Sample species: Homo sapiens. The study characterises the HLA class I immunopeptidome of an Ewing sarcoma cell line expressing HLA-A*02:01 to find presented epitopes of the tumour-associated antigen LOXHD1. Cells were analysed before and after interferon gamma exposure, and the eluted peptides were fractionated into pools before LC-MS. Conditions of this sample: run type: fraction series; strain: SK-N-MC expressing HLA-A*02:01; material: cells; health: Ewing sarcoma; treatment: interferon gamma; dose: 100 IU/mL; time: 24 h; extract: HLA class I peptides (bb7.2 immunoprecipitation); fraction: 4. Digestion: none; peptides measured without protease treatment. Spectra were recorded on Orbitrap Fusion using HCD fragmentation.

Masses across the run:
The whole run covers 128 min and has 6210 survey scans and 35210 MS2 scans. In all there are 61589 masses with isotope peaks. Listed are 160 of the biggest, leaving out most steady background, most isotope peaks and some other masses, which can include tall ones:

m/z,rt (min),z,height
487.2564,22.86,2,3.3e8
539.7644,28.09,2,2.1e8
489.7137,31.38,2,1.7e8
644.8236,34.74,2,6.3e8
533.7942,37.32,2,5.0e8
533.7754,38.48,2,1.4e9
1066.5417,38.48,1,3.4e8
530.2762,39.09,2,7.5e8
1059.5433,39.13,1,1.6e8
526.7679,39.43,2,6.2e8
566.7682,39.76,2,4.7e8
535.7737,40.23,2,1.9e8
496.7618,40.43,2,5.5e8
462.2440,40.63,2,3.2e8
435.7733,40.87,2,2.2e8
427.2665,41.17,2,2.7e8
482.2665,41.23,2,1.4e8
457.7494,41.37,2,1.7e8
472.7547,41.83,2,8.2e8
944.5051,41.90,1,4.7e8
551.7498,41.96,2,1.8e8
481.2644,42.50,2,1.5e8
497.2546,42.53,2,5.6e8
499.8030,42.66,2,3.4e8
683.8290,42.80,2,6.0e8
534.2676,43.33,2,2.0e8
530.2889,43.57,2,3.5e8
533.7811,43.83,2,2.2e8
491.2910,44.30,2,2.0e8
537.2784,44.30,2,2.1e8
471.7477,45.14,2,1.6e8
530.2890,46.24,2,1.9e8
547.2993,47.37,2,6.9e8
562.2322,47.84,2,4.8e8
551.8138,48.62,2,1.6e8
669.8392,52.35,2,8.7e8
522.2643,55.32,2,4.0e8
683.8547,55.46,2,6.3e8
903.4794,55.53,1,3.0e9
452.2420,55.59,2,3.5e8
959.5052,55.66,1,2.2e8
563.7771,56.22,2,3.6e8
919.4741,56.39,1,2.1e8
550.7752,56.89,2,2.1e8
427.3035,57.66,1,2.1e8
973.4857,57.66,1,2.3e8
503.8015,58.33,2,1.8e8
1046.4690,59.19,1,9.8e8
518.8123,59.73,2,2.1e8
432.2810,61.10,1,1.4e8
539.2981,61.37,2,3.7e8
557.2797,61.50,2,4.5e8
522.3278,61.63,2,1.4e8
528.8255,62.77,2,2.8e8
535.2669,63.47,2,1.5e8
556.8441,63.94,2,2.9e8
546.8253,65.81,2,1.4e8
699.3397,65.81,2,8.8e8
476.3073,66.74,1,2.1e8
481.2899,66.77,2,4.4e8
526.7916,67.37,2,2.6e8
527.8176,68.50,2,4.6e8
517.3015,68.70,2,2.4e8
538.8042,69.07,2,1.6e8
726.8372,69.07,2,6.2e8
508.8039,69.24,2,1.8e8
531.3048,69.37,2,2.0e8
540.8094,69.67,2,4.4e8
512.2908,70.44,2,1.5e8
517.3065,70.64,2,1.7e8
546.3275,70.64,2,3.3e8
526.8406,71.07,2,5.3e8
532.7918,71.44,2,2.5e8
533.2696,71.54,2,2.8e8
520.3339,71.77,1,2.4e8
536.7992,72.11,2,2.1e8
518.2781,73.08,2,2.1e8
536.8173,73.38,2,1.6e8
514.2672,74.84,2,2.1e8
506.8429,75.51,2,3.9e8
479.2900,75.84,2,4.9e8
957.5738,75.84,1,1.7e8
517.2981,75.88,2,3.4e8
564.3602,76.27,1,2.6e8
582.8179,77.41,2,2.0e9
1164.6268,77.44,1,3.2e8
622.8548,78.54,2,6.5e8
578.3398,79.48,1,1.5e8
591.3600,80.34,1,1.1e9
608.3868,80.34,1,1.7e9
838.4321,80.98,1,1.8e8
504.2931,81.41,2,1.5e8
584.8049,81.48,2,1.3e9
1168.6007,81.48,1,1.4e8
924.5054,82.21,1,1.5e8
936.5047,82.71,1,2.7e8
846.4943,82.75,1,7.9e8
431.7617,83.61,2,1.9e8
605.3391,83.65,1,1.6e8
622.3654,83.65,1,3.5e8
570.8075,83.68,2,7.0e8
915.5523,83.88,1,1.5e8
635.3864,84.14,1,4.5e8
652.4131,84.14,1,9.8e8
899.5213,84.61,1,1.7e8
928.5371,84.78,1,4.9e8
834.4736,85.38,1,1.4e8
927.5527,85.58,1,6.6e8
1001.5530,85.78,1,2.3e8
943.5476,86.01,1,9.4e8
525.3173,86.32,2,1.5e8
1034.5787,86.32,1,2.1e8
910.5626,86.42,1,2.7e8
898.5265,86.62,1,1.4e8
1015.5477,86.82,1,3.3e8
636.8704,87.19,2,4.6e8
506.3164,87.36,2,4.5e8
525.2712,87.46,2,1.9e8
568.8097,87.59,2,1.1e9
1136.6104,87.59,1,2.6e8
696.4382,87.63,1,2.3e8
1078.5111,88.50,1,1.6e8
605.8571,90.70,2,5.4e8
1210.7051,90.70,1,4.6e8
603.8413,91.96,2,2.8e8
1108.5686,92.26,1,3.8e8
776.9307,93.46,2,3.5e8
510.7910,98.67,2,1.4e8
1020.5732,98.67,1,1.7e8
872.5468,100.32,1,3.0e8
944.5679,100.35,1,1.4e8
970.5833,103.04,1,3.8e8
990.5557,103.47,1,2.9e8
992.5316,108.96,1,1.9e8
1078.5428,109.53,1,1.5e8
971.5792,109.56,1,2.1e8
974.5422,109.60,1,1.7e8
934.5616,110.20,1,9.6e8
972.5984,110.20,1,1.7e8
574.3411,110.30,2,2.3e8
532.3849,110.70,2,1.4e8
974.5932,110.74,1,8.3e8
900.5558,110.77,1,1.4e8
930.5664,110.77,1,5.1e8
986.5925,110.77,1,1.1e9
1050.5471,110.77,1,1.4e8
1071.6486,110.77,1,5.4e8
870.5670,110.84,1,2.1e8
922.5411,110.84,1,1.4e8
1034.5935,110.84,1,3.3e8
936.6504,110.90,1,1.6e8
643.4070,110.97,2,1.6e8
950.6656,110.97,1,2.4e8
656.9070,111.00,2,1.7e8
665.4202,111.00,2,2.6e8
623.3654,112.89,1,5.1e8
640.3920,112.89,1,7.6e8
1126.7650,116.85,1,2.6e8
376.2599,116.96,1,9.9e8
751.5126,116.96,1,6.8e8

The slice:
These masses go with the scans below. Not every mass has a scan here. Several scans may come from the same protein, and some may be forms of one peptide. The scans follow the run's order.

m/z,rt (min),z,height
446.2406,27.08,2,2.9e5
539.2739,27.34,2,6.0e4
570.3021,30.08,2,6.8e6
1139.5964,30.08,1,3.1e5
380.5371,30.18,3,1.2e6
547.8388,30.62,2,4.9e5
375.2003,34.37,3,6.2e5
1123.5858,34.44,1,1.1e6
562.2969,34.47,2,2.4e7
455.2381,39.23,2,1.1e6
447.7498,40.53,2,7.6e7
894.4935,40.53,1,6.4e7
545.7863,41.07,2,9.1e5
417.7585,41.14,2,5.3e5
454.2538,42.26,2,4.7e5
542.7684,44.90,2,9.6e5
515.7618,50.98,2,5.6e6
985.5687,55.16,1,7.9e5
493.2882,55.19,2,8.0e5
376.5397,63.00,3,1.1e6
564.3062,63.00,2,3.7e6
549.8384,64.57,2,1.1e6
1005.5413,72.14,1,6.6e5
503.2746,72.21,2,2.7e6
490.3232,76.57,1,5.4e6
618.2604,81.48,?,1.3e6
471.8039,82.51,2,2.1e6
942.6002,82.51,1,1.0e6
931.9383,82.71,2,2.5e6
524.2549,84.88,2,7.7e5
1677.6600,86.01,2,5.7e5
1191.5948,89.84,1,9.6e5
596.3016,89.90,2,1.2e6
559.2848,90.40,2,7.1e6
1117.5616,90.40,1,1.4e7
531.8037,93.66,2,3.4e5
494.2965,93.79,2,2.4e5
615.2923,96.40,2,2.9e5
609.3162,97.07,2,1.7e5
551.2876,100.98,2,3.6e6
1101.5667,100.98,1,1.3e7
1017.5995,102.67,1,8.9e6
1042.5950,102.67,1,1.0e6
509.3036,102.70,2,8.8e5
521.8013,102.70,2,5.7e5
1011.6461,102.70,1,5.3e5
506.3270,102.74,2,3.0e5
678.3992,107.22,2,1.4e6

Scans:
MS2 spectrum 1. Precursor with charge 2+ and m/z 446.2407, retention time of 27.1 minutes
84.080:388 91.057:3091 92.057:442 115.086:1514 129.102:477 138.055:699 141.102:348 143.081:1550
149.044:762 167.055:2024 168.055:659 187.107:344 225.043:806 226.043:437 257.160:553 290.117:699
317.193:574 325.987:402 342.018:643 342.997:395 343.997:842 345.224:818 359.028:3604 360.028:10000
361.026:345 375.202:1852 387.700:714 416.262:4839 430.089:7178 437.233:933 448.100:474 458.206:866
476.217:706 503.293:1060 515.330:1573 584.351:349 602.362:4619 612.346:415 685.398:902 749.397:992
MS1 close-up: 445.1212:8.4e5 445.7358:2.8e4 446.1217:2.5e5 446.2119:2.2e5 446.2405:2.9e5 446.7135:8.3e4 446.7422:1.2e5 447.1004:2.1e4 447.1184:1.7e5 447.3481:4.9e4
Peak identities:
* 345.224 = y3+ +ARV
* 416.262 = y4+ +A
* 515.330 = y5+ +V
* 602.362 = y6+ +S
* 749.397 = y7+ +M(+15.99)
* 375.202 = y7++
* 143.081 = b2+ +AA
* 290.117 = b3+ +M(+15.99)
* 476.217 = b5+ +SV
* 387.700 = b8++ +AAR
* 257.160 = y2-NH3+
* 584.351 = y6-H2O+
* 685.398 = y7-CH4SO+
* 458.206 = b5-H2O+
* 115.086 = a2+
* 437.233 = p-H2O++
Proposed peptide: AAM(+15.99)SVAARV, probability 99%

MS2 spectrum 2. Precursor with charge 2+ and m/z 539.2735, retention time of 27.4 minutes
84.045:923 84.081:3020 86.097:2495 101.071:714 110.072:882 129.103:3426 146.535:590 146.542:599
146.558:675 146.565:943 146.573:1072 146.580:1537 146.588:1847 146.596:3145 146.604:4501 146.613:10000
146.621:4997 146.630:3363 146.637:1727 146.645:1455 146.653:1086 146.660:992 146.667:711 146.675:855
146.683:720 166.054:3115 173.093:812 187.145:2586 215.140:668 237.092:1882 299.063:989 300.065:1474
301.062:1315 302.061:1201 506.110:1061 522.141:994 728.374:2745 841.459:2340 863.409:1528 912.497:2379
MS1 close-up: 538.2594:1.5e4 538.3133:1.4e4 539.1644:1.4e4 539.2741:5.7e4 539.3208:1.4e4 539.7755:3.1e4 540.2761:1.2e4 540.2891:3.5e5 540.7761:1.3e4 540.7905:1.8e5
Peak identities:
* 166.054 = y1+ +M(+15.99)
* 237.092 = y2+ +A
* 863.409 = y7+
* 215.140 = b2+ +TL
* 728.374 = b6+
* 841.459 = b7+ +I
* 912.497 = b8+ +A
* 173.093 = y2-CH4SO+
* 187.145 = a2+
* 84.045 = imm(Q-NH3)
* 86.097 = imm(L/I)
* 101.071 = imm(Q)
Proposed peptide: TLQRNDIAM(+15.99), probability 99%

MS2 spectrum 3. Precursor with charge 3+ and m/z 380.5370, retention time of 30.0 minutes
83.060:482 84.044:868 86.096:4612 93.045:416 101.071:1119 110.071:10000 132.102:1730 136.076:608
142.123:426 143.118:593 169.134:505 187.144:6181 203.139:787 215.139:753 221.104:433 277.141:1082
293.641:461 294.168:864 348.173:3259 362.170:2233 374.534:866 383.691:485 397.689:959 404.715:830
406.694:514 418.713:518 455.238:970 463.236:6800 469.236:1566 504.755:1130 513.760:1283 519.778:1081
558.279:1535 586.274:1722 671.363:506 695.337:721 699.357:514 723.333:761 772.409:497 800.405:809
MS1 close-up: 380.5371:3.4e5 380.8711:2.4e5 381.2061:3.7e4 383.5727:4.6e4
Peak identities:
* 132.102 = y1+ +L
* 203.139 = y2+ +A
* 469.236 = y4+ +EH
* 463.236 = y7++ +HRY
* 519.778 = y8++ +L
* 215.139 = b2+ +TL
* 671.363 = b5+ +HRY
* 800.405 = b6+ +E
* 504.755 = b8++ +HA
* 187.144 = a2+
* 772.409 = a6+
* 374.534 = p-H2O+++
* 294.168 = int(HR)
* 586.274 = int(HRYE)
* 84.044 = imm(E-H2O)
* 86.096 = imm(L/I)
* 110.071 = imm(H)
* 136.076 = imm(Y)
Proposed peptide: TLHRYEHAL, probability 99%

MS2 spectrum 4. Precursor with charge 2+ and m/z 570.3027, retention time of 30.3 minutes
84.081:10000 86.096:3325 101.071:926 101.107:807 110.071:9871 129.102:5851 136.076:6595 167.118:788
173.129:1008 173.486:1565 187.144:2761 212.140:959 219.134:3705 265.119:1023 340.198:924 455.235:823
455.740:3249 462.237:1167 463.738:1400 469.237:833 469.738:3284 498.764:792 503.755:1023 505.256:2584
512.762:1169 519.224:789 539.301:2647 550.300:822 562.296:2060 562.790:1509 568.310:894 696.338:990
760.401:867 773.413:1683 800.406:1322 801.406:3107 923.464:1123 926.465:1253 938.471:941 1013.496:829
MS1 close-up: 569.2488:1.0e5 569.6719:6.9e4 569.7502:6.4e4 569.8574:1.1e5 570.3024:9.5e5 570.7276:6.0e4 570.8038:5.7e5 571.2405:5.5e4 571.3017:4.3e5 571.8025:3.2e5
Peak identities:
* 340.198 = y3+ +HAL
* 469.237 = y4+ +E
* 800.406 = b6+
* 187.144 = a2+
* 86.096 = imm(L/I)
* 110.071 = imm(H)
* 136.076 = imm(Y)
Proposed peptide: TLHRYEHAL, probability 90%

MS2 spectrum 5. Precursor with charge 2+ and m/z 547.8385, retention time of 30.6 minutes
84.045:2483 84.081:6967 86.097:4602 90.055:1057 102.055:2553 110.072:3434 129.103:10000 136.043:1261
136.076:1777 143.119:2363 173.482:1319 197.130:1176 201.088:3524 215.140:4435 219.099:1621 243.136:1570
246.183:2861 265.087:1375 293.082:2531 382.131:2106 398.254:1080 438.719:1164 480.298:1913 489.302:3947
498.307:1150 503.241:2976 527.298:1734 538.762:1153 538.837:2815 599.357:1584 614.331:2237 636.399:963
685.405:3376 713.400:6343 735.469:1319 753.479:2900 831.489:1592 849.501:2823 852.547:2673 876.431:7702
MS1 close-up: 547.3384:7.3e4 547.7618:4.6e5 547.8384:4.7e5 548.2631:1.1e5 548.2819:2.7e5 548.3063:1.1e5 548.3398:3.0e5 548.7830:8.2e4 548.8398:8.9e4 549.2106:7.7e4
Peak identities:
* 246.183 = y2+ +KV
* 753.479 = y6+
* 852.547 = y7+ +V
* 243.136 = b2+ +EL
* 599.357 = b5+ +VTR
* 849.501 = b7+ +IH
* 489.302 = b8++ +K
* 735.469 = y6-H2O+
* 831.489 = b7-H2O+
* 480.298 = b8-H2O++
* 102.055 = a1+
* 215.140 = a2+
* 538.837 = p-H2O++
* 84.045 = imm(E-H2O)
* 84.081 = imm(K-NH3)
* 86.097 = imm(L/I)
* 110.072 = imm(H)
Proposed peptide: ELVTRIHKV, probability 99%

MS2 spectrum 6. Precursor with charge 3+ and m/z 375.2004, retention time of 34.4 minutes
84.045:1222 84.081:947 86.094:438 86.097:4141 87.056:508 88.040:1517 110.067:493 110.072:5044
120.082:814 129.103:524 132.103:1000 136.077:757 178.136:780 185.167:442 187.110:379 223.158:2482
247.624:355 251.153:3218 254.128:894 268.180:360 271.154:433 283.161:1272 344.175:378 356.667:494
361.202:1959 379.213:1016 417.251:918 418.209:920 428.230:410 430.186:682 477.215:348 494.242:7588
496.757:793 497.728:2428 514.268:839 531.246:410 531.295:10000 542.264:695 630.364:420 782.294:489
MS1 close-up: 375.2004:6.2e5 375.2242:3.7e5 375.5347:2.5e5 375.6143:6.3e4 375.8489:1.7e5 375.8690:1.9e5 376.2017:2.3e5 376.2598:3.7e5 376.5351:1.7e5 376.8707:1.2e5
Peak identities:
* 132.103 = y1+ +L
* 417.251 = y3+ +RE
* 531.295 = y4+ +N
* 630.364 = y5+ +V
* 251.153 = b2+ +HL
* 379.213 = b3+ +Q
* 494.242 = b4+ +D
* 247.624 = b4++
* 496.757 = b8++
* 514.268 = y4-NH3+
* 361.202 = b3-H2O+
* 477.215 = b4-NH3+
* 223.158 = a2+
* 271.154 = int(NR)
* 84.045 = imm(E-H2O)
* 86.097 = imm(L/I)
* 87.056 = imm(N)
* 88.040 = imm(D)
* 110.072 = imm(H)
Proposed peptide: HLQDVNREL, probability 99%

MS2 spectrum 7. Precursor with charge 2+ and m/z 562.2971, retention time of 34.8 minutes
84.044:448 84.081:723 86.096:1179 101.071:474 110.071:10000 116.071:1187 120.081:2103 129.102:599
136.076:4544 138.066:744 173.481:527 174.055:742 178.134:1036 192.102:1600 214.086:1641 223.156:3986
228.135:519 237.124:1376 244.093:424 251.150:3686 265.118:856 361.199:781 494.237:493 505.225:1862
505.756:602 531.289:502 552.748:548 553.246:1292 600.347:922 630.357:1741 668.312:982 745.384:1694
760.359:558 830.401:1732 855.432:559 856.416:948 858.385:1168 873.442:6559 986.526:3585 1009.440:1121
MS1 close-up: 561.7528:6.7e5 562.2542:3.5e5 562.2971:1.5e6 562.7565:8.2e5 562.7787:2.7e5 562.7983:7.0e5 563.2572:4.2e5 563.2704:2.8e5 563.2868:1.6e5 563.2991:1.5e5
Same neutral mass as scan 6, in a different charge state and at about the same time. The peaks in common include scan 6's b2+, b4+, y4+ and y5+.
Peak identities:
* 531.289 = y4+
* 630.357 = y5+ +V
* 745.384 = y6+ +D
* 873.442 = y7+ +Q
* 986.526 = y8+ +L
* 251.150 = b2+ +HL
* 494.237 = b4+ +QD
* 855.432 = y7-H2O+
* 856.416 = y7-NH3+
* 361.199 = b3-H2O+
* 223.156 = a2+
* 244.093 = int(QD)
* 84.044 = imm(E-H2O)
* 86.096 = imm(L/I)
* 101.071 = imm(Q)
* 110.071 = imm(H)
Proposed peptide: HLQDVNREL, probability 99%

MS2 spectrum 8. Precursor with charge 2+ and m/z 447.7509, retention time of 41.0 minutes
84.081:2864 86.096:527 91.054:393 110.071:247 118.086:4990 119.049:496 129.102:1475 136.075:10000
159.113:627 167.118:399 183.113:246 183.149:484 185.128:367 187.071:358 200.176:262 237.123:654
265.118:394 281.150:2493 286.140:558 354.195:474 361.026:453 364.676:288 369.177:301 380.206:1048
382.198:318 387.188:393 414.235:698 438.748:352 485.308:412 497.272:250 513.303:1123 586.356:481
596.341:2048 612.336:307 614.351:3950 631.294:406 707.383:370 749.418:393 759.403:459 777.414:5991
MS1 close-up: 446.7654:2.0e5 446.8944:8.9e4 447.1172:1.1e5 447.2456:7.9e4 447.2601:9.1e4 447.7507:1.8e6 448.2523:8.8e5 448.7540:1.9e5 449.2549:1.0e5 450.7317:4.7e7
Peak identities:
* 118.086 = y1+ +V
* 281.150 = y2+ +Y
* 382.198 = y3+ +T
* 414.235 = b4+
* 513.303 = b5+ +V
* 614.351 = b6+ +T
* 777.414 = b7+ +Y
* 596.341 = b6-H2O+
* 759.403 = b7-H2O+
* 380.206 = b7-H2O++
* 200.176 = a2+
* 485.308 = a5+
* 586.356 = a6+
* 749.418 = a7+
* 438.748 = p-H2O++
* 187.071 = int(GE)
* 237.123 = int(TY-CO)
* 265.118 = int(TY)
* 286.140 = int(VGE)
* 387.188 = int(GEVT)
* 84.081 = imm(K-NH3)
* 136.075 = imm(Y)
Proposed peptide: KVGEVTYV, probability 99%

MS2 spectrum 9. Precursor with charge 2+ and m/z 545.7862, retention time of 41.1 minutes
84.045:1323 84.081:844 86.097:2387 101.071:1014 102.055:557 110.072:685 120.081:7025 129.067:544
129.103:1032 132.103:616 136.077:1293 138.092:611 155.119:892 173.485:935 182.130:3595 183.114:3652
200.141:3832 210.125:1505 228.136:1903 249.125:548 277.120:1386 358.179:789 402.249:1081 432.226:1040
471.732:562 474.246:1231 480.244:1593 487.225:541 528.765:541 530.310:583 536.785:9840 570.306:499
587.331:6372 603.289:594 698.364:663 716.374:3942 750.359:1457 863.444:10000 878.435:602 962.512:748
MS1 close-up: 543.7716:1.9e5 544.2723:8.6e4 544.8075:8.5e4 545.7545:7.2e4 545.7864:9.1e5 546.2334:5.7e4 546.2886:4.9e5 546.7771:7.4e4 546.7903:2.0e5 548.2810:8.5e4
Peak identities:
* 132.103 = y1+ +I
* 402.249 = y3+ +NR
* 530.310 = y4+ +Q
* 587.331 = y5+ +G
* 716.374 = y6+ +E
* 863.444 = y7+ +F
* 432.226 = y7++
* 962.512 = y8+ +V
* 228.136 = b2+ +QV
* 480.244 = b8++
* 570.306 = y5-NH3+
* 698.364 = y6-H2O+
* 210.125 = b2-H2O+
* 358.179 = b3-NH3+
* 487.225 = b4-NH3+
* 471.732 = b8-NH3++
* 101.071 = a1+
* 200.141 = a2+
* 536.785 = p-H2O++
* 249.125 = int(FE-CO)
* 277.120 = int(FE)
* 84.045 = imm(E-H2O)
* 86.097 = imm(L/I)
* 102.055 = imm(E)
* 120.081 = imm(F)
Proposed peptide: QVFEGQNRI, probability 99%

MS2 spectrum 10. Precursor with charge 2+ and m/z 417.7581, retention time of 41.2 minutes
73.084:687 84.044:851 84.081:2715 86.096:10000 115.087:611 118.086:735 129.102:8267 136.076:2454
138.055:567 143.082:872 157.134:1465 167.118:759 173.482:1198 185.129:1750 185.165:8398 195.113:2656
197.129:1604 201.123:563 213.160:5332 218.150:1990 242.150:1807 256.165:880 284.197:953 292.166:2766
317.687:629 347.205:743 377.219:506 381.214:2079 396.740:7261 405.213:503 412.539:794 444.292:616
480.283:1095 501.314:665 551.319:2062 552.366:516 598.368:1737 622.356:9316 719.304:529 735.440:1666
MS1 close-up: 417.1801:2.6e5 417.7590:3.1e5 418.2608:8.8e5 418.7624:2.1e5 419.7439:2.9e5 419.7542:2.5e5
Peak identities:
* 218.150 = y2+ +KA
* 381.214 = y3+ +Y
* 480.283 = y4+ +V
* 551.319 = y5+ +A
* 622.356 = y6+ +A
* 735.440 = y7+ +L
* 213.160 = b2+ +VL
* 284.197 = b3+ +A
* 201.123 = y2-NH3+
* 185.165 = a2+
* 115.087 = int(AA-CO)
* 143.082 = int(AA)
* 157.134 = int(LA-CO)
* 185.129 = int(LA)
* 242.150 = int(AAV)
* 256.165 = int(LAA)
* 292.166 = int(YK)
* 405.213 = int(AAVY)
* 84.081 = imm(K-NH3)
* 86.096 = imm(L/I)
* 136.076 = imm(Y)
Proposed peptide: VLAAVYKA, probability 99%

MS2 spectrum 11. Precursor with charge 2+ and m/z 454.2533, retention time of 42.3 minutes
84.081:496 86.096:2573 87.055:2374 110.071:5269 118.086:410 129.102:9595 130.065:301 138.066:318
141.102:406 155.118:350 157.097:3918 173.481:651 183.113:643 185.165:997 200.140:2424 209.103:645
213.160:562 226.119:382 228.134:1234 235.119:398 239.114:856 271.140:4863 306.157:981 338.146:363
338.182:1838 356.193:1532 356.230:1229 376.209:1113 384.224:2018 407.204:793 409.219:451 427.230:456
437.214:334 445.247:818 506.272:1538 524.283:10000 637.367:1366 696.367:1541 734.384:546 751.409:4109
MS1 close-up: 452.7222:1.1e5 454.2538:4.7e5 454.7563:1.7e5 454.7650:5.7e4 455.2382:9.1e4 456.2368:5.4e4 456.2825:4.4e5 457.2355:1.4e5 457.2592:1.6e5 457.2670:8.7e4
Peak identities:
* 118.086 = y1+ +V
* 356.193 = y3+ +HT
* 427.230 = y4+ +A
* 524.283 = y5+ +P
* 637.367 = y6+ +L
* 751.409 = y7+ +N
* 376.209 = y7++
* 157.097 = b2+ +GV
* 271.140 = b3+ +N
* 384.224 = b4+ +L
* 338.182 = y3-H2O+
* 409.219 = y4-H2O+
* 506.272 = y5-H2O+
* 734.384 = y7-NH3+
* 129.102 = a2+
* 356.230 = a4+
* 445.247 = p-H2O++
* 200.140 = int(NL-CO)
* 209.103 = int(AH)
* 228.134 = int(NL)
* 239.114 = int(HT)
* 306.157 = int(PAH)
* 407.204 = int(PAHT)
* 86.096 = imm(L/I)
* 87.055 = imm(N)
* 110.071 = imm(H)
Proposed peptide: GVNLPAHTV, probability 99%

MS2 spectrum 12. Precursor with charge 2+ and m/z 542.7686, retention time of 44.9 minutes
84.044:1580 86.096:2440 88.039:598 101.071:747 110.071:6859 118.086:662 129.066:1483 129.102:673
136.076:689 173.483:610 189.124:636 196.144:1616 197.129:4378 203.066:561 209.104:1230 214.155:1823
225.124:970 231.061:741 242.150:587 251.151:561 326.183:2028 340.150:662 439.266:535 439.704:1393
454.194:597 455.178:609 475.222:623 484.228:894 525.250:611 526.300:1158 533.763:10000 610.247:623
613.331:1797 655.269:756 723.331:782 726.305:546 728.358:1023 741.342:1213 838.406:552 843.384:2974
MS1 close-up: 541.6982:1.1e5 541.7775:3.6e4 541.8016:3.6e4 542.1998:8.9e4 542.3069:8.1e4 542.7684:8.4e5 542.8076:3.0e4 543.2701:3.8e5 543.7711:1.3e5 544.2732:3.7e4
Peak identities:
* 118.086 = y1+ +V
* 189.124 = y2+ +A
* 326.183 = y3+ +H
* 439.266 = y4+ +L
* 526.300 = y5+ +S
* 613.331 = y6+ +S
* 728.358 = y7+ +D
* 843.384 = y8+ +D
* 242.150 = b2+ +QI
* 484.228 = b9++
* 225.124 = b2-NH3+
* 340.150 = b3-NH3+
* 454.194 = b4-H2O+
* 455.178 = b4-NH3+
* 741.342 = b7-H2O+
* 439.704 = b8-H2O++
* 475.222 = b9-H2O++
* 101.071 = a1+
* 214.155 = a2+
* 533.763 = p-H2O++
* 203.066 = int(DS)
* 209.104 = int(HA)
* 231.061 = int(DD)
* 251.151 = int(LH)
* 84.044 = imm(Q-NH3)
* 86.096 = imm(L/I)
* 88.039 = imm(D)
* 110.071 = imm(H)
Proposed peptide: QIDDSSLHAV, probability 99%

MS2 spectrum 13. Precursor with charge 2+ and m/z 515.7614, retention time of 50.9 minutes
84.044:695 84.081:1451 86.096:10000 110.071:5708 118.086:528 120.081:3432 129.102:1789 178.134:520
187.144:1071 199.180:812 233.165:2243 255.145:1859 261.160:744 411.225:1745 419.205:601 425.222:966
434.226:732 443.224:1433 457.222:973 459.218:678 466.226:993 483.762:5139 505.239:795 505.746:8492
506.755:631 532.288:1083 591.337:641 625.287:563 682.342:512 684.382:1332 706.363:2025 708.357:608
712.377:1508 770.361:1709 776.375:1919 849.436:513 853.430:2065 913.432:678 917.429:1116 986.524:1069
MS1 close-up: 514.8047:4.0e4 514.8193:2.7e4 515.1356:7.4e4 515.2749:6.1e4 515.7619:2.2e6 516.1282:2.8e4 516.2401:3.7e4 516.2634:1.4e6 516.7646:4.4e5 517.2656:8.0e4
Peak identities:
* 118.086 = y1+ +V
* 255.145 = y2+ +H
* 770.361 = y6+
* 917.429 = y7+ +F
* 459.218 = y7++
* 261.160 = b2+ +LF
* 532.288 = b4+ +DR
* 776.375 = b6+ +PM(+15.99)
* 913.432 = b7+ +H
* 457.222 = b7++
* 591.337 = y5-CH4SO+
* 706.363 = y6-CH4SO+
* 853.430 = y7-CH4SO+
* 712.377 = b6-CH4SO+
* 849.436 = b7-CH4SO+
* 233.165 = a2+
* 483.762 = p-CH4SO++
* 506.755 = p-H2O++
* 419.205 = int(FDR)
* 86.096 = imm(L/I)
* 110.071 = imm(H)
* 120.081 = imm(F)
Proposed peptide: LFDRPM(+15.99)HV, probability 99%

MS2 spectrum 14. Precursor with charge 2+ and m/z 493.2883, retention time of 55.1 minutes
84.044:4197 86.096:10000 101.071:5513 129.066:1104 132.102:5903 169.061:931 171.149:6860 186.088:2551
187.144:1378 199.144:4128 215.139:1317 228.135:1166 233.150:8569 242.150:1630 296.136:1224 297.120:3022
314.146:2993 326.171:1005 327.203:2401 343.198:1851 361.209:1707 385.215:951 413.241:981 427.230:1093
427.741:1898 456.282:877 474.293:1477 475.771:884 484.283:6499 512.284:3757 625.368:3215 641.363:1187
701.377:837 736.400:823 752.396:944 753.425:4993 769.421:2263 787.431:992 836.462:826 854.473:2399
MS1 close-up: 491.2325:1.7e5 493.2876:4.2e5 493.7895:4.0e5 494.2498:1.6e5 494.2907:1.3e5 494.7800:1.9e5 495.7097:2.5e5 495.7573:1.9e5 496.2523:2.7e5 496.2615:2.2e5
Peak identities:
* 132.102 = y1+ +L
* 233.150 = y2+ +T
* 361.209 = y3+ +Q
* 474.293 = y4+ +I
* 787.431 = y7+ +QGQ
* 199.144 = b2+ +VV
* 327.203 = b3+ +Q
* 512.284 = b5+ +GQ
* 625.368 = b6+ +I
* 753.425 = b7+ +Q
* 854.473 = b8+ +T
* 215.139 = y2-H2O+
* 343.198 = y3-H2O+
* 456.282 = y4-H2O+
* 641.363 = y6-H2O+
* 769.421 = y7-H2O+
* 736.400 = b7-NH3+
* 836.462 = b8-H2O+
* 171.149 = a2+
* 484.283 = p-H2O++
* 186.088 = int(QG)
* 228.135 = int(VQ)
* 242.150 = int(QI)
* 314.146 = int(QGQ)
* 427.230 = int(QGQI)
* 84.044 = imm(Q-NH3)
* 86.096 = imm(L/I)
* 101.071 = imm(Q)
Proposed peptide: VVQGQIQTL, probability 99%

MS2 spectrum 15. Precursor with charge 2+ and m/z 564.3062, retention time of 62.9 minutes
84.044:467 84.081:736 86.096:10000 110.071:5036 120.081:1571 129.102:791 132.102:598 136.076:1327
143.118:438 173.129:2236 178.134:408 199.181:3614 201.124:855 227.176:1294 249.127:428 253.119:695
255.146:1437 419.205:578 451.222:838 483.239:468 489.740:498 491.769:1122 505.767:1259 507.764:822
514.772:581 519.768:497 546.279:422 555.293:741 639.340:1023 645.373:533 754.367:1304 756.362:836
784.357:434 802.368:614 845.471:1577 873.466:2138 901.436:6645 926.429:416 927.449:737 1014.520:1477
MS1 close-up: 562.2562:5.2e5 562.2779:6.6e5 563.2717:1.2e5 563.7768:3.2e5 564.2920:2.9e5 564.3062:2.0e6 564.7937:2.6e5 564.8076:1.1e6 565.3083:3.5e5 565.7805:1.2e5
Relative to scan 13, the neutral mass is about 97.09 Da heavier. Shared peaks include scan 13's y2+. Moved by the same mass, divided by the ion's charge: that scan's b6+ to 873.466 (b7+ here), b7++ to 505.767 (b8++ here), y7+ to 1014.520 (y8+ here), y7++ to 507.764 (y8++ here).
Peak identities:
* 255.146 = y2+ +HV
* 483.239 = y4+ +PM
* 639.340 = y5+ +R
* 754.367 = y6+ +D
* 901.436 = y7+ +F
* 451.222 = y7++
* 1014.520 = y8+ +L
* 507.764 = y8++
* 227.176 = b2+ +LL
* 645.373 = b5+ +FDR
* 873.466 = b7+ +PM
* 505.767 = b8++ +H
* 199.181 = a2+
* 845.471 = a7+
* 419.205 = int(FDR)
* 86.096 = imm(L/I)
* 110.071 = imm(H)
* 120.081 = imm(F)
Proposed peptide: LLFDRPMHV, probability 99%

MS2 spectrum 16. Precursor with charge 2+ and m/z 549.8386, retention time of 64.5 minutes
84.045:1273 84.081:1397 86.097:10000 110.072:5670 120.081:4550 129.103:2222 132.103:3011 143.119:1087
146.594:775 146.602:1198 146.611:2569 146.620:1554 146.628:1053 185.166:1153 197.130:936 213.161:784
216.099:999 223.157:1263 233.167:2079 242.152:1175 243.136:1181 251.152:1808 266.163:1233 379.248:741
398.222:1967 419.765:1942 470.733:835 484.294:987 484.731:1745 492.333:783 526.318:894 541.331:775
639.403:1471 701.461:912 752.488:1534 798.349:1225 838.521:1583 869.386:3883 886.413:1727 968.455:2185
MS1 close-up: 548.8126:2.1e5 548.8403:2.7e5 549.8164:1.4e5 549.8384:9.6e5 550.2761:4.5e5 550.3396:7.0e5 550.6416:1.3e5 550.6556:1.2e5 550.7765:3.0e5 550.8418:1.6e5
Peak identities:
* 132.103 = y1+ +I
* 701.461 = y6+
* 838.521 = y7+ +H
* 419.765 = y7++
* 398.222 = b3+ +FLH
* 526.318 = b4+ +K
* 639.403 = b5+ +L
* 752.488 = b6+ +I
* 484.294 = b8++ +SQ
* 242.152 = y2-H2O+
* 243.136 = y2-NH3+
* 233.167 = a2+
* 541.331 = p-NH3++
* 216.099 = int(SQ)
* 223.157 = int(LH-CO)
* 251.152 = int(LH)
* 266.163 = int(HK)
* 379.248 = int(LHK)
* 492.333 = int(LHKL)
* 84.045 = imm(Q-NH3)
* 84.081 = imm(K-NH3)
* 86.097 = imm(L/I)
* 110.072 = imm(H)
* 120.081 = imm(F)
Proposed peptide: FLHKLISQI, probability 99%

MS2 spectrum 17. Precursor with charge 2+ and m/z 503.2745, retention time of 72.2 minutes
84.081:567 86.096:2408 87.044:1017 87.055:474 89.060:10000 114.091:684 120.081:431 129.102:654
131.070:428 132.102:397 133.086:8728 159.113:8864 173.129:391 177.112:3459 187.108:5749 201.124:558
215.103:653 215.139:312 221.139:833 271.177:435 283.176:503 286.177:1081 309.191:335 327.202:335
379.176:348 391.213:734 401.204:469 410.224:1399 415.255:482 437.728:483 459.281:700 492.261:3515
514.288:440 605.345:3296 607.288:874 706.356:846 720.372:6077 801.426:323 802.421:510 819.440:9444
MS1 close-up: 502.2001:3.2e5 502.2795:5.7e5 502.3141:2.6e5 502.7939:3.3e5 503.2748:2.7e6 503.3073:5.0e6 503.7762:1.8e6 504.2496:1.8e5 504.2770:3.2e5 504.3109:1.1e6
Peak identities:
* 132.102 = y1+ +L
* 391.213 = y3+ +CR
* 492.261 = y4+ +T
* 605.345 = y5+ +L
* 720.372 = y6+ +D
* 819.440 = y7+ +V
* 410.224 = y7++
* 187.108 = b2+ +SV
* 286.177 = b3+ +V
* 401.204 = b4+ +D
* 514.288 = b5+ +L
* 437.728 = b8++ +TCR
* 114.091 = y1-H2O+
* 271.177 = y2-NH3+
* 801.426 = y7-H2O+
* 802.421 = y7-NH3+
* 159.113 = a2+
* 215.103 = int(VD)
* 215.139 = int(LT)
* 86.096 = imm(L/I)
Proposed peptide: SVVDLTCRL, probability 99%

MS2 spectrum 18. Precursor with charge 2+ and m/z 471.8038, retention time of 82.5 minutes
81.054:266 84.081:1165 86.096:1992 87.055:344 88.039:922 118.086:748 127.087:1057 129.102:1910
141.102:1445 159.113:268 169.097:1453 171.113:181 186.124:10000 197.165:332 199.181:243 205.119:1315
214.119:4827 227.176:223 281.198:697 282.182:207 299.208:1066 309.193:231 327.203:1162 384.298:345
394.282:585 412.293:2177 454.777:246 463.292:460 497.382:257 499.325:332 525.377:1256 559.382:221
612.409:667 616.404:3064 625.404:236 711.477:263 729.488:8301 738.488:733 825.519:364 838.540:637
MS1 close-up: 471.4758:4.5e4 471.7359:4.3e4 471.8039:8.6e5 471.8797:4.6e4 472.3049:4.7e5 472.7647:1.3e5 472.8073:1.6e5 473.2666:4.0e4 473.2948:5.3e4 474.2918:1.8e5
Peak identities:
* 118.086 = y1+ +V
* 205.119 = y2+ +S
* 559.382 = y5+ +KLL
* 616.404 = y6+ +G
* 729.488 = y7+ +L
* 214.119 = b2+ +NV
* 327.203 = b3+ +L
* 625.404 = b6+ +GKL
* 738.488 = b7+ +L
* 825.519 = b8+ +S
* 711.477 = y7-H2O+
* 309.193 = b3-H2O+
* 87.055 = a1+
* 186.124 = a2+
* 299.208 = a3+
* 463.292 = p-NH3++
* 171.113 = int(LG)
* 199.181 = int(LL-CO)
* 227.176 = int(LL)
* 412.293 = int(LGKL)
* 84.081 = imm(K-NH3)
* 86.096 = imm(L/I)
Proposed peptide: NVLGKLLSV, probability 99%

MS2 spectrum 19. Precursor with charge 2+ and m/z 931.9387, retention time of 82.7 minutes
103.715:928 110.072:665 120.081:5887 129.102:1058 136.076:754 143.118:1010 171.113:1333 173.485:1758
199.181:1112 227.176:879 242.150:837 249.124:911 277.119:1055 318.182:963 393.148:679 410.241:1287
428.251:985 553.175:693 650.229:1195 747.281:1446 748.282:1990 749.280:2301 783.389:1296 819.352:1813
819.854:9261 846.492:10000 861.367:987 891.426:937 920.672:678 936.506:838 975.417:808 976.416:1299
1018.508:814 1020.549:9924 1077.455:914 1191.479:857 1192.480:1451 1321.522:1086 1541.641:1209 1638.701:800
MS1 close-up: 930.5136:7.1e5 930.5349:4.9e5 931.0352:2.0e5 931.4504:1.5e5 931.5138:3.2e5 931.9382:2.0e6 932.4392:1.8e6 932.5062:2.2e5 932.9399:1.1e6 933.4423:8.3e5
Peak identities: none
Proposed peptide: none found

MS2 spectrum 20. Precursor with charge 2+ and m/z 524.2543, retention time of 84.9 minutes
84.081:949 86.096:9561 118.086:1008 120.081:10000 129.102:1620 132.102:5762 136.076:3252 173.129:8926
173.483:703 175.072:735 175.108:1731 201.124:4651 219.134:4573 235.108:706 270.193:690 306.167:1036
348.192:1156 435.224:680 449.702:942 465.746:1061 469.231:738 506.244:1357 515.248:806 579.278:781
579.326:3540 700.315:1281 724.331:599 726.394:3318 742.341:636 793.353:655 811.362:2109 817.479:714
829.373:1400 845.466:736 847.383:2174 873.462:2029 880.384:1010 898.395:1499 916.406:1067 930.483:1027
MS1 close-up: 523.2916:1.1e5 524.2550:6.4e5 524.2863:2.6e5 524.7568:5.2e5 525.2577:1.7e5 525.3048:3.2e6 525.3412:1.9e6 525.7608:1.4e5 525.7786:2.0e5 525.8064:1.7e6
Peak identities:
* 132.102 = y1+ +I
* 219.134 = y2+ +S
* 306.167 = y3+ +S
* 469.231 = y4+ +Y
* 700.315 = y7+ +SSG
* 235.108 = b2+ +SF
* 348.192 = b3+ +L
* 435.224 = b4+ +S
* 579.278 = b6+ +SG
* 742.341 = b7+ +Y
* 829.373 = b8+ +S
* 916.406 = b9+ +S
* 201.124 = y2-H2O+
* 724.331 = b7-H2O+
* 811.362 = b8-H2O+
* 898.395 = b9-H2O+
* 515.248 = p-H2O++
* 175.072 = int(SS)
* 86.096 = imm(L/I)
* 120.081 = imm(F)
* 136.076 = imm(Y)
Proposed peptide: SFLSSGYSSI, probability 45% or SLFSGSYSSL, probability 45%
Another sequence also explains some of the peaks.

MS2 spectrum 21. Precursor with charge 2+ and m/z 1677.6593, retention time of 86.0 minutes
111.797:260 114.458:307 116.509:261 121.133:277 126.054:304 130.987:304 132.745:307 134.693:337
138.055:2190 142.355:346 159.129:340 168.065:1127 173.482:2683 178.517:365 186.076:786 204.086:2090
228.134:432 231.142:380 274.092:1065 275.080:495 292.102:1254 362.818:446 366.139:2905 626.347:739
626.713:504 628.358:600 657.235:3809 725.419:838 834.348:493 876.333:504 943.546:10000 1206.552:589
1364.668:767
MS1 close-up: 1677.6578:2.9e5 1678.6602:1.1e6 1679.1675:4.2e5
Peak identities: none
Proposed peptide: unidentified

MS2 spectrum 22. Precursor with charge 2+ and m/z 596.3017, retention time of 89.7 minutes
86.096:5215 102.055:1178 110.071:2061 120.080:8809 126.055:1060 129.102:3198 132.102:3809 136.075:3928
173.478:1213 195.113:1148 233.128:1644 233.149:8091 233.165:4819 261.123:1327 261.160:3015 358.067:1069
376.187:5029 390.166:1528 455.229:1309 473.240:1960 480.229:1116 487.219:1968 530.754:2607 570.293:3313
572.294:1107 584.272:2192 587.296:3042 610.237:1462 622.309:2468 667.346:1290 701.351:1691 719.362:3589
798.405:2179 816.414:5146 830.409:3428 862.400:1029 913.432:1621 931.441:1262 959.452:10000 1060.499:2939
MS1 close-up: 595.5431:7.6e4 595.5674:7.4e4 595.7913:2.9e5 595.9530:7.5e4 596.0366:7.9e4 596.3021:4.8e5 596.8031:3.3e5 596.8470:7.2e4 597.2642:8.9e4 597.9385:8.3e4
Peak identities:
* 132.102 = y1+ +L
* 233.149 = y2+ +T
* 622.309 = y5+ +PYE
* 719.362 = y6+ +P
* 816.414 = y7+ +P
* 931.441 = y8+ +D
* 261.160 = b2+ +FL
* 376.187 = b3+ +D
* 473.240 = b4+ +P
* 570.293 = b5+ +P
* 667.346 = b6+ +P
* 830.409 = b7+ +Y
* 959.452 = b8+ +E
* 1060.499 = b9+ +T
* 701.351 = y6-H2O+
* 798.405 = y7-H2O+
* 913.432 = y8-H2O+
* 455.229 = b4-H2O+
* 233.165 = a2+
* 587.296 = p-H2O++
* 195.113 = int(PP)
* 233.128 = int(PY-CO)
* 261.123 = int(PY)
* 390.166 = int(PYE)
* 487.219 = int(PPYE)
* 584.272 = int(PPPYE)
* 86.096 = imm(L/I)
* 102.055 = imm(E)
* 120.080 = imm(F)
* 136.075 = imm(Y)
Proposed peptide: FLDPPPYETL, probability 99%

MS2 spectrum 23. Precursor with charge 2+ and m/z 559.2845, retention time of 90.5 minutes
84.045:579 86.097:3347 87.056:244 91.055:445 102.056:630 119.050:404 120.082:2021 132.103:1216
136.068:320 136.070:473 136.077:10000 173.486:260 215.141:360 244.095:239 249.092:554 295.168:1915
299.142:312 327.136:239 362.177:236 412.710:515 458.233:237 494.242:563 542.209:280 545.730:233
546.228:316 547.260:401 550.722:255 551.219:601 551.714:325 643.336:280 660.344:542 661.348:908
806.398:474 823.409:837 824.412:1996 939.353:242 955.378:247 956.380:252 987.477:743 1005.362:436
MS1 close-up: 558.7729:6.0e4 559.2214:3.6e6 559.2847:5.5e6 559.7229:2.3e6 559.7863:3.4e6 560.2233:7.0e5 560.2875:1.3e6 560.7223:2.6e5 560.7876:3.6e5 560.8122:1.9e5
Peak identities:
* 132.103 = y1+ +L
* 295.168 = y2+ +Y
* 458.233 = y3+ +Y
* 249.092 = b2+ +M(+15.99)T
* 362.177 = b3+ +L
* 547.260 = b5+ +GQ
* 660.344 = b6+ +I
* 823.409 = b7+ +Y
* 215.141 = int(TL)
* 299.142 = int(YY-CO)
* 327.136 = int(YY)
* 84.045 = imm(Q-NH3)
* 86.097 = imm(L/I)
* 136.077 = imm(Y)
Proposed peptide: M(+15.99)TLGQIYYL, probability 99%

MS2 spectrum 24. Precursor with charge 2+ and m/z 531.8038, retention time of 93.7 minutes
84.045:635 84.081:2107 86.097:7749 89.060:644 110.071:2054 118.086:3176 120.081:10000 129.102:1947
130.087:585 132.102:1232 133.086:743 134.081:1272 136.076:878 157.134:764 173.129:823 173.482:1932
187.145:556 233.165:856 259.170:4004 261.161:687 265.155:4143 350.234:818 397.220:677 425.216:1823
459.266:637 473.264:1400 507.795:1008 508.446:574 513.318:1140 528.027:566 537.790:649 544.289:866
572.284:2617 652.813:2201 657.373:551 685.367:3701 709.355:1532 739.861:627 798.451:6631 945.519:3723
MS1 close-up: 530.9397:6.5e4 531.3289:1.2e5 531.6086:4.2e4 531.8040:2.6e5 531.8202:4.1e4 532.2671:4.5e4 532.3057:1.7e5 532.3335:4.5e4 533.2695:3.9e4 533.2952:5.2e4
Peak identities:
* 118.086 = y1+ +V
* 265.155 = y2+ +F
* 425.216 = b4+
* 572.284 = b5+ +F
* 685.367 = b6+ +I
* 798.451 = b7+ +I
* 945.519 = b8+ +F
* 473.264 = b8++
* 397.220 = a4+
* 544.289 = a5+
* 657.373 = a6+
* 233.165 = int(FI-CO)
* 261.161 = int(FI)
* 86.097 = imm(L/I)
* 110.071 = imm(H)
* 120.081 = imm(F)
Proposed peptide: STVHFIIFV, probability 85%

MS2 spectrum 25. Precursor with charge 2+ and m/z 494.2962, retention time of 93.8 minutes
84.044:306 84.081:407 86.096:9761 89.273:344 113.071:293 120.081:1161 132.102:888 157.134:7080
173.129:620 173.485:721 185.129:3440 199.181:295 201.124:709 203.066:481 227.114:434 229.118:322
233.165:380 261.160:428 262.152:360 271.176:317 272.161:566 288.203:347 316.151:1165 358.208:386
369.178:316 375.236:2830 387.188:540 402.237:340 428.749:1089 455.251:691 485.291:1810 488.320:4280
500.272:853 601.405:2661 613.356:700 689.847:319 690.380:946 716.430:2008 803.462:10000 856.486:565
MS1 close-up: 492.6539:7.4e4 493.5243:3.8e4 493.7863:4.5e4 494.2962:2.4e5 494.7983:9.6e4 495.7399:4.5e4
Peak identities:
* 132.102 = y1+ +L
* 288.203 = y2+ +R
* 375.236 = y3+ +S
* 488.320 = y4+ +L
* 601.405 = y5+ +L
* 716.430 = y6+ +D
* 803.462 = y7+ +S
* 402.237 = y7++
* 185.129 = b2+ +AL
* 272.161 = b3+ +S
* 387.188 = b4+ +D
* 500.272 = b5+ +L
* 613.356 = b6+ +L
* 856.486 = b8+ +SR
* 428.749 = b8++
* 271.176 = y2-NH3+
* 358.208 = y3-NH3+
* 369.178 = b4-H2O+
* 157.134 = a2+
* 485.291 = p-H2O++
* 173.129 = int(LS-CO)
* 201.124 = int(LS)
* 203.066 = int(SD)
* 229.118 = int(DL)
* 316.151 = int(LSD)
* 86.096 = imm(L/I)
Proposed peptide: ALSDLLSRL, probability 99%

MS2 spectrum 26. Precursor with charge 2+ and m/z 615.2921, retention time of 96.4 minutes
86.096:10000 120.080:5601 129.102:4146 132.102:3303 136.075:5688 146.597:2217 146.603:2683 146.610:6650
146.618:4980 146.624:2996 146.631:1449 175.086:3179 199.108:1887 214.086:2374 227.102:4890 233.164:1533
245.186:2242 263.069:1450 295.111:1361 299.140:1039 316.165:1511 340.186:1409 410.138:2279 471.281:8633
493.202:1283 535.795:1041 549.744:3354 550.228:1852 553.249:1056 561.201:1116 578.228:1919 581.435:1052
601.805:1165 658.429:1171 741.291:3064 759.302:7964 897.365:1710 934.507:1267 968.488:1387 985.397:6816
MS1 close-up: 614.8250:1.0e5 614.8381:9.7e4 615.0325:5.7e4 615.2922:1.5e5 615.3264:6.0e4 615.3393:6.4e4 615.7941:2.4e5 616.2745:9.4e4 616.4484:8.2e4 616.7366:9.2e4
Peak identities:
* 132.102 = y1+ +L
* 245.186 = y2+ +I
* 471.281 = y4+ +PE
* 295.111 = b2+ +FM(+15.99)
* 410.138 = b3+ +D
* 759.302 = b6+ +YSV
* 985.397 = b8+ +PE
* 741.291 = b6-H2O+
* 199.108 = int(PE-CO)
* 227.102 = int(PE)
* 263.069 = int(M(+15.99)D)
* 340.186 = int(PEI)
* 86.096 = imm(L/I)
* 120.080 = imm(F)
* 136.075 = imm(Y)
Proposed peptide: FM(+15.99)DYSVPEIL, probability 99%

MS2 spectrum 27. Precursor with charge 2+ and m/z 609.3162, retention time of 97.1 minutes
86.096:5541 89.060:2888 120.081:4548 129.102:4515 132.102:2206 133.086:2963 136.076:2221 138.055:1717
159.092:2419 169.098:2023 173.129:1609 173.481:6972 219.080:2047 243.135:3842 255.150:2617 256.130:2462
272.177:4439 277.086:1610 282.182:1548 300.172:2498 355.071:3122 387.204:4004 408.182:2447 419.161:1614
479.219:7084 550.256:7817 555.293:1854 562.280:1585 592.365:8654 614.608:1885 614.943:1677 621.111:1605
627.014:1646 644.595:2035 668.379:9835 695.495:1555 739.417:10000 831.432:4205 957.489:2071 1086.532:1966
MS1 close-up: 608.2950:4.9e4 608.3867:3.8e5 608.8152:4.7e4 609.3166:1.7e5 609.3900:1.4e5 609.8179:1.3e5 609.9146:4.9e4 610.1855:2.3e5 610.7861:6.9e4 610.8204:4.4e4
Peak identities:
* 132.102 = y1+ +L
* 408.182 = y3+ +M(+15.99)E
* 479.219 = y4+ +A
* 550.256 = y5+ +A
* 831.432 = y8+ +PAL
* 300.172 = b2+ +WL
* 387.204 = b3+ +S
* 555.293 = b5+ +PA
* 668.379 = b6+ +L
* 739.417 = b7+ +A
* 957.489 = b9+ +AM(+15.99)
* 1086.532 = b10+ +E
* 243.135 = y2-H2O+
* 272.177 = a2+
* 169.098 = int(PA)
* 219.080 = int(AM(+15.99))
* 256.130 = int(SPA)
* 277.086 = int(M(+15.99)E)
* 282.182 = int(PAL)
* 419.161 = int(AAM(+15.99)E)
* 86.096 = imm(L/I)
* 159.092 = imm(W)
Proposed peptide: WLSPALAAM(+15.99)EL, probability 99%

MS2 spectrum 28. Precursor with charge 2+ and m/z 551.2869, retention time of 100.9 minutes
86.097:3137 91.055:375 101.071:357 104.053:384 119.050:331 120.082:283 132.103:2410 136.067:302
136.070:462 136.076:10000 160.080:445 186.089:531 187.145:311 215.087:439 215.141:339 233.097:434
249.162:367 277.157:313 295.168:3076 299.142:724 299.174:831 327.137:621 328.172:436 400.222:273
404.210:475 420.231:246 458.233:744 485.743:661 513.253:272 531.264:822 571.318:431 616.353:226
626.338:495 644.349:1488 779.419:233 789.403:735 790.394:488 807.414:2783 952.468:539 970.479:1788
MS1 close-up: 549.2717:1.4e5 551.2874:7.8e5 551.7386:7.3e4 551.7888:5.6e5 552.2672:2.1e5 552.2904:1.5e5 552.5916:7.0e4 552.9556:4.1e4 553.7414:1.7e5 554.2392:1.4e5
Against scan 23, this peptide measures about 16.00 Da lighter. The peaks in common include scan 23's y1+, y2+ and y3+. Shifted by that mass: that scan's b2+ to 233.097, b5+ to 531.264, b6+ to 644.349, b7+ to 807.414.
Peak identities:
* 132.103 = y1+ +L
* 295.168 = y2+ +Y
* 458.233 = y3+ +Y
* 571.318 = y4+ +I
* 233.097 = b2+ +MT
* 531.264 = b5+ +LGQ
* 644.349 = b6+ +I
* 807.414 = b7+ +Y
* 970.479 = b8+ +Y
* 277.157 = y2-H2O+
* 215.087 = b2-H2O+
* 328.172 = b3-H2O+
* 513.253 = b5-H2O+
* 626.338 = b6-H2O+
* 789.403 = b7-H2O+
* 790.394 = b7-NH3+
* 952.468 = b8-H2O+
* 616.353 = a6+
* 779.419 = a7+
* 186.089 = int(GQ)
* 187.145 = int(TL-CO)
* 215.141 = int(TL)
* 299.142 = int(YY-CO)
* 299.174 = int(LGQ)
* 327.137 = int(YY)
* 400.222 = int(TLGQ)
* 86.097 = imm(L/I)
* 101.071 = imm(Q)
* 104.053 = imm(M)
* 136.076 = imm(Y)
Proposed peptide: MTLGQIYYL, probability 99%

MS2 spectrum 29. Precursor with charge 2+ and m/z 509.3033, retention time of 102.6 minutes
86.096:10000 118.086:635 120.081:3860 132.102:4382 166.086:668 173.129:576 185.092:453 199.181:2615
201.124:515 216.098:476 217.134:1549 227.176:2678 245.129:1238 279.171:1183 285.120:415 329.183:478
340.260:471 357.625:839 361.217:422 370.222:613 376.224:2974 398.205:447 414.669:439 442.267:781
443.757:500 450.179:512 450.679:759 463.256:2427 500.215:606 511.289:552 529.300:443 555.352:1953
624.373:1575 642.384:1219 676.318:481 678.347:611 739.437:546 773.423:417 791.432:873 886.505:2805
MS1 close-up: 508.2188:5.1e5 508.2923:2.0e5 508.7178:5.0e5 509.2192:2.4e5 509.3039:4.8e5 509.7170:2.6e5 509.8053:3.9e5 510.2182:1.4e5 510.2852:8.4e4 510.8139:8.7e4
Peak identities:
* 132.102 = y1+ +L
* 279.171 = y2+ +F
* 376.224 = y3+ +P
* 463.256 = y4+ +S
* 678.347 = y7+ +SGA
* 791.432 = y8+ +L
* 227.176 = b2+ +IL
* 340.260 = b3+ +L
* 555.352 = b6+ +SGA
* 642.384 = b7+ +S
* 739.437 = b8+ +P
* 886.505 = b9+ +F
* 773.423 = y8-H2O+
* 624.373 = b7-H2O+
* 199.181 = a2+
* 173.129 = int(LS-CO)
* 185.092 = int(SP)
* 201.124 = int(LS)
* 216.098 = int(SGA)
* 217.134 = int(PF-CO)
* 245.129 = int(PF)
* 329.183 = int(LSGA)
* 86.096 = imm(L/I)
* 120.081 = imm(F)
Proposed peptide: ILLSGASPFL, probability 99%

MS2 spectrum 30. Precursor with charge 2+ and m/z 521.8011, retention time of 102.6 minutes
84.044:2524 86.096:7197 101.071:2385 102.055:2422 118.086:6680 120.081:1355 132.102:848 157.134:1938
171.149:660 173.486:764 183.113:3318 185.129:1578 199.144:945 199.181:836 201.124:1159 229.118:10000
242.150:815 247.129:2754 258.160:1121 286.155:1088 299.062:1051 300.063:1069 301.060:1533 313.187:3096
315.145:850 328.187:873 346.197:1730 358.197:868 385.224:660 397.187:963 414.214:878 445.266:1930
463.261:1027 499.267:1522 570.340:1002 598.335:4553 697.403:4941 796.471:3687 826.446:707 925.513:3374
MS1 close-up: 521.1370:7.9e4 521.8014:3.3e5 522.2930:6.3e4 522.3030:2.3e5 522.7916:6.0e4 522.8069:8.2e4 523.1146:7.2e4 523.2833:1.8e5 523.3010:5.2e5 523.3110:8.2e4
Peak identities:
* 118.086 = y1+ +V
* 247.129 = y2+ +E
* 346.197 = y3+ +V
* 445.266 = y4+ +V
* 185.129 = b2+ +AL
* 313.187 = b3+ +Q
* 499.267 = b4+ +W
* 598.335 = b5+ +V
* 697.403 = b6+ +V
* 796.471 = b7+ +V
* 925.513 = b8+ +E
* 229.118 = y2-H2O+
* 328.187 = y3-H2O+
* 157.134 = a2+
* 570.340 = a5+
* 171.149 = int(VV-CO)
* 199.144 = int(VV)
* 242.150 = int(LQ)
* 258.160 = int(WV-CO)
* 286.155 = int(WV)
* 315.145 = int(QW)
* 385.224 = int(WVV)
* 414.214 = int(QWV)
* 84.044 = imm(E-H2O)
* 86.096 = imm(L/I)
* 101.071 = imm(Q)
* 102.055 = imm(E)
Proposed peptide: ALQWVVVEV, probability 99%

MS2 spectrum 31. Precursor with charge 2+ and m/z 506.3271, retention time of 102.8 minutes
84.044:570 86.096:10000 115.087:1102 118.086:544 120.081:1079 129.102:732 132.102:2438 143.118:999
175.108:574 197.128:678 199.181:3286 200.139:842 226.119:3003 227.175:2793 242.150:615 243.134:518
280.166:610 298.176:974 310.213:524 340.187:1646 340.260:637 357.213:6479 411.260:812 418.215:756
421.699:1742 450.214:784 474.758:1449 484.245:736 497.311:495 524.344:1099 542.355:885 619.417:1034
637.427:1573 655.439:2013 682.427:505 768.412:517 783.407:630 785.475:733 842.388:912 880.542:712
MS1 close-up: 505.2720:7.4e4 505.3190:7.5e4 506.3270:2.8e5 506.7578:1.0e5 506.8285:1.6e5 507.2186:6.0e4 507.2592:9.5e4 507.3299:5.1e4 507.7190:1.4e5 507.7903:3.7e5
Peak identities:
* 132.102 = y1+ +I
* 357.213 = y3+ +PQ
* 785.475 = y7+
* 227.175 = b2+ +LL
* 340.260 = b3+ +L
* 542.355 = b5+ +TT
* 655.439 = b6+ +I
* 880.542 = b8+ +PQ
* 242.150 = y2-H2O+
* 243.134 = y2-NH3+
* 340.187 = y3-NH3+
* 524.344 = b5-H2O+
* 637.427 = b6-H2O+
* 199.181 = a2+
* 226.119 = int(PQ)
* 84.044 = imm(Q-NH3)
* 86.096 = imm(L/I)
Proposed peptide: LLLTTIPQI, probability 99%

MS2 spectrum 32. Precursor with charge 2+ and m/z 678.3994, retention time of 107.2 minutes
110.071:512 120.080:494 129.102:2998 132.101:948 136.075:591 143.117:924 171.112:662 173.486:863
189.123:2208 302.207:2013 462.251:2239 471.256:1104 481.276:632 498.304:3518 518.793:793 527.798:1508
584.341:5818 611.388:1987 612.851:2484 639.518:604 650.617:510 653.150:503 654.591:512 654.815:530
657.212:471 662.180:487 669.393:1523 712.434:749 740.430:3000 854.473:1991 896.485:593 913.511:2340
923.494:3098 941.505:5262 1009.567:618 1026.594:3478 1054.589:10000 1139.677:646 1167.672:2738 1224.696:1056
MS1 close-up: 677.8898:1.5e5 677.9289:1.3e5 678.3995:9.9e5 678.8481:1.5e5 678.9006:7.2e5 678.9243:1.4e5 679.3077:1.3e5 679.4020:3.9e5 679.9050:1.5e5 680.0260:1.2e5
Peak identities:
* 132.101 = y1+ +L
* 189.123 = y2+ +G
* 302.207 = y3+ +L
* 498.304 = b4+
* 611.388 = b5+ +L
* 740.430 = b6+ +E
* 854.473 = b7+ +N
* 941.505 = b8+ +S
* 471.256 = b8++
* 1054.589 = b9+ +L
* 527.798 = b9++
* 1167.672 = b10+ +L
* 584.341 = b10++
* 1224.696 = b11+ +G
* 612.851 = b11++
* 171.112 = y2-H2O+
* 481.276 = b4-NH3+
* 923.494 = b8-H2O+
* 462.251 = b8-H2O++
* 518.793 = b9-H2O++
* 712.434 = a6+
* 913.511 = a8+
* 1026.594 = a9+
* 1139.677 = a10+
* 669.393 = p-H2O++
Proposed peptide: RLLDLENSLLGL, probability 99%

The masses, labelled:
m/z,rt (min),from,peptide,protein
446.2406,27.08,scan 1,AAM(+15.99)SVAARV,DHX16
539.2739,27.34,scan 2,TLQRNDIAM(+15.99),NFYC
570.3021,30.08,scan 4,TLHRYEHAL,DCTN1
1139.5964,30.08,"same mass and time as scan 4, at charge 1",TLHRYEHAL,DCTN1
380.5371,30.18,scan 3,TLHRYEHAL,DCTN1
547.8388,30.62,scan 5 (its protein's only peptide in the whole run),ELVTRIHKV,UBXN4 (rests on one peptide)
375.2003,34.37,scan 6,HLQDVNREL,DCTN1
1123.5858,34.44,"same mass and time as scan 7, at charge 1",HLQDVNREL,DCTN1
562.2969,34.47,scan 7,HLQDVNREL,DCTN1
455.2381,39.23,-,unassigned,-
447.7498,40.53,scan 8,KVGEVTYV,HNRNPM (or a close relative)
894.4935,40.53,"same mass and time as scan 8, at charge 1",KVGEVTYV,HNRNPM (or a close relative)
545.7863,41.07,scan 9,QVFEGQNRI,LMAN1
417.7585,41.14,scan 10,VLAAVYKA,ALDOA (or a close relative)
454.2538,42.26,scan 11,GVNLPAHTV,SNRNP200
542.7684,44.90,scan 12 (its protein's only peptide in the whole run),QIDDSSLHAV,RBM26 (rests on one peptide)
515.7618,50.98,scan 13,LFDRPM(+15.99)HV,HNRNPM (or a close relative)
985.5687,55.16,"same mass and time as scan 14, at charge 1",VVQGQIQTL,NFYC
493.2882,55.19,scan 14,VVQGQIQTL,NFYC
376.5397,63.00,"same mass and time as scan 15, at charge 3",LLFDRPMHV,HNRNPM
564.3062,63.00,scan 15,LLFDRPMHV,HNRNPM
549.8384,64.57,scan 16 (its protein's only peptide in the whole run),FLHKLISQI,TMEM67 (rests on one peptide)
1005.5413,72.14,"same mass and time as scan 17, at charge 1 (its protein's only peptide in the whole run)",SVVDLTCRL,GAPDH (or a close relative) (rests on one peptide)
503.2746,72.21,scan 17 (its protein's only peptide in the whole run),SVVDLTCRL,GAPDH (or a close relative) (rests on one peptide)
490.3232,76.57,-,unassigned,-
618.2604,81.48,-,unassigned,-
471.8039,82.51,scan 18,NVLGKLLSV,DAPK1
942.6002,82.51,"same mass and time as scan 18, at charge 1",NVLGKLLSV,DAPK1
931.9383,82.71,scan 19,unassigned,-
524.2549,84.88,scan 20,SFLSSGYSSI (only a guess),-
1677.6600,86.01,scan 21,unassigned,-
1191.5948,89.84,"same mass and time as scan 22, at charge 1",FLDPPPYETL,DHX16
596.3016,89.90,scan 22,FLDPPPYETL,DHX16
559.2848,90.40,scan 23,M(+15.99)TLGQIYYL,TMED2
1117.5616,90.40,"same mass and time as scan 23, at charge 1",M(+15.99)TLGQIYYL,TMED2
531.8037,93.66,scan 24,STVHFIIFV,LMAN1
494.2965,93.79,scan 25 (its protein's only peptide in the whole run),ALSDLLSRL,FRY (rests on one peptide)
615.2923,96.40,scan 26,FM(+15.99)DYSVPEIL,DHX29
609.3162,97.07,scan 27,WLSPALAAM(+15.99)EL,SNRNP200
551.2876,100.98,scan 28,MTLGQIYYL,TMED2
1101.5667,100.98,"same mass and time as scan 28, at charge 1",MTLGQIYYL,TMED2
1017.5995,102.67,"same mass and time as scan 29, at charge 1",ILLSGASPFL,DAPK1 (or a close relative)
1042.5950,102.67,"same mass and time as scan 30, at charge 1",ALQWVVVEV,NFYC
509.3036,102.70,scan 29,ILLSGASPFL,DAPK1 (or a close relative)
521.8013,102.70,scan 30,ALQWVVVEV,NFYC
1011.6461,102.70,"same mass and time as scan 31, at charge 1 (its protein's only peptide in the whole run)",LLLTTIPQI,MTAP (rests on one peptide)
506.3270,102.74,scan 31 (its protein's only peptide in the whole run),LLLTTIPQI,MTAP (rests on one peptide)
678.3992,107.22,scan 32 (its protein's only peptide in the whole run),RLLDLENSLLGL,PXK (rests on one peptide)

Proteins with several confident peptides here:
- Scans 1 and 22: 2 peptides of Pre-mRNA-splicing factor ATP-dependent RNA helicase DHX16 (DHX16, O60231). These scans cover residues 457-465 and 780-789 of its 1041 residues.
- Scans 2, 14 and 30: 3 peptides of Nuclear transcription factor Y subunit gamma (NFYC, Q13952). These scans cover residues 95-103, 262-270 and 381-389 of its 458 residues.
- Scans 3, 4, 6 and 7: 2 peptides of Dynactin subunit 1 (DCTN1, Q14203). These scans cover residues 526-534 and 666-674 of its 1278 residues.
- Scans 8, 13 and 15: 3 peptides of Heterogeneous nuclear ribonucleoprotein M (HNRNPM, P52272). These scans cover residues 94-101 and 268-276 of its 730 residues. 2 of the peptides could also come from a close relative.
- Scans 9 and 24: 2 peptides of Protein ERGIC-53 (LMAN1, P49257). These scans cover residues 333-341 and 477-485 of its 510 residues.
- Scans 11 and 27: 2 peptides of U5 small nuclear ribonucleoprotein 200 kDa helicase (SNRNP200, O75643). These scans cover residues 818-826 and 1935-1945 of its 2136 residues.
- Scans 18 and 29: 2 peptides of Death-associated protein kinase 1 (DAPK1, P53355). These scans cover residues 209-218 and 1043-1051 of its 1430 residues. 1 of the peptides could also come from a close relative.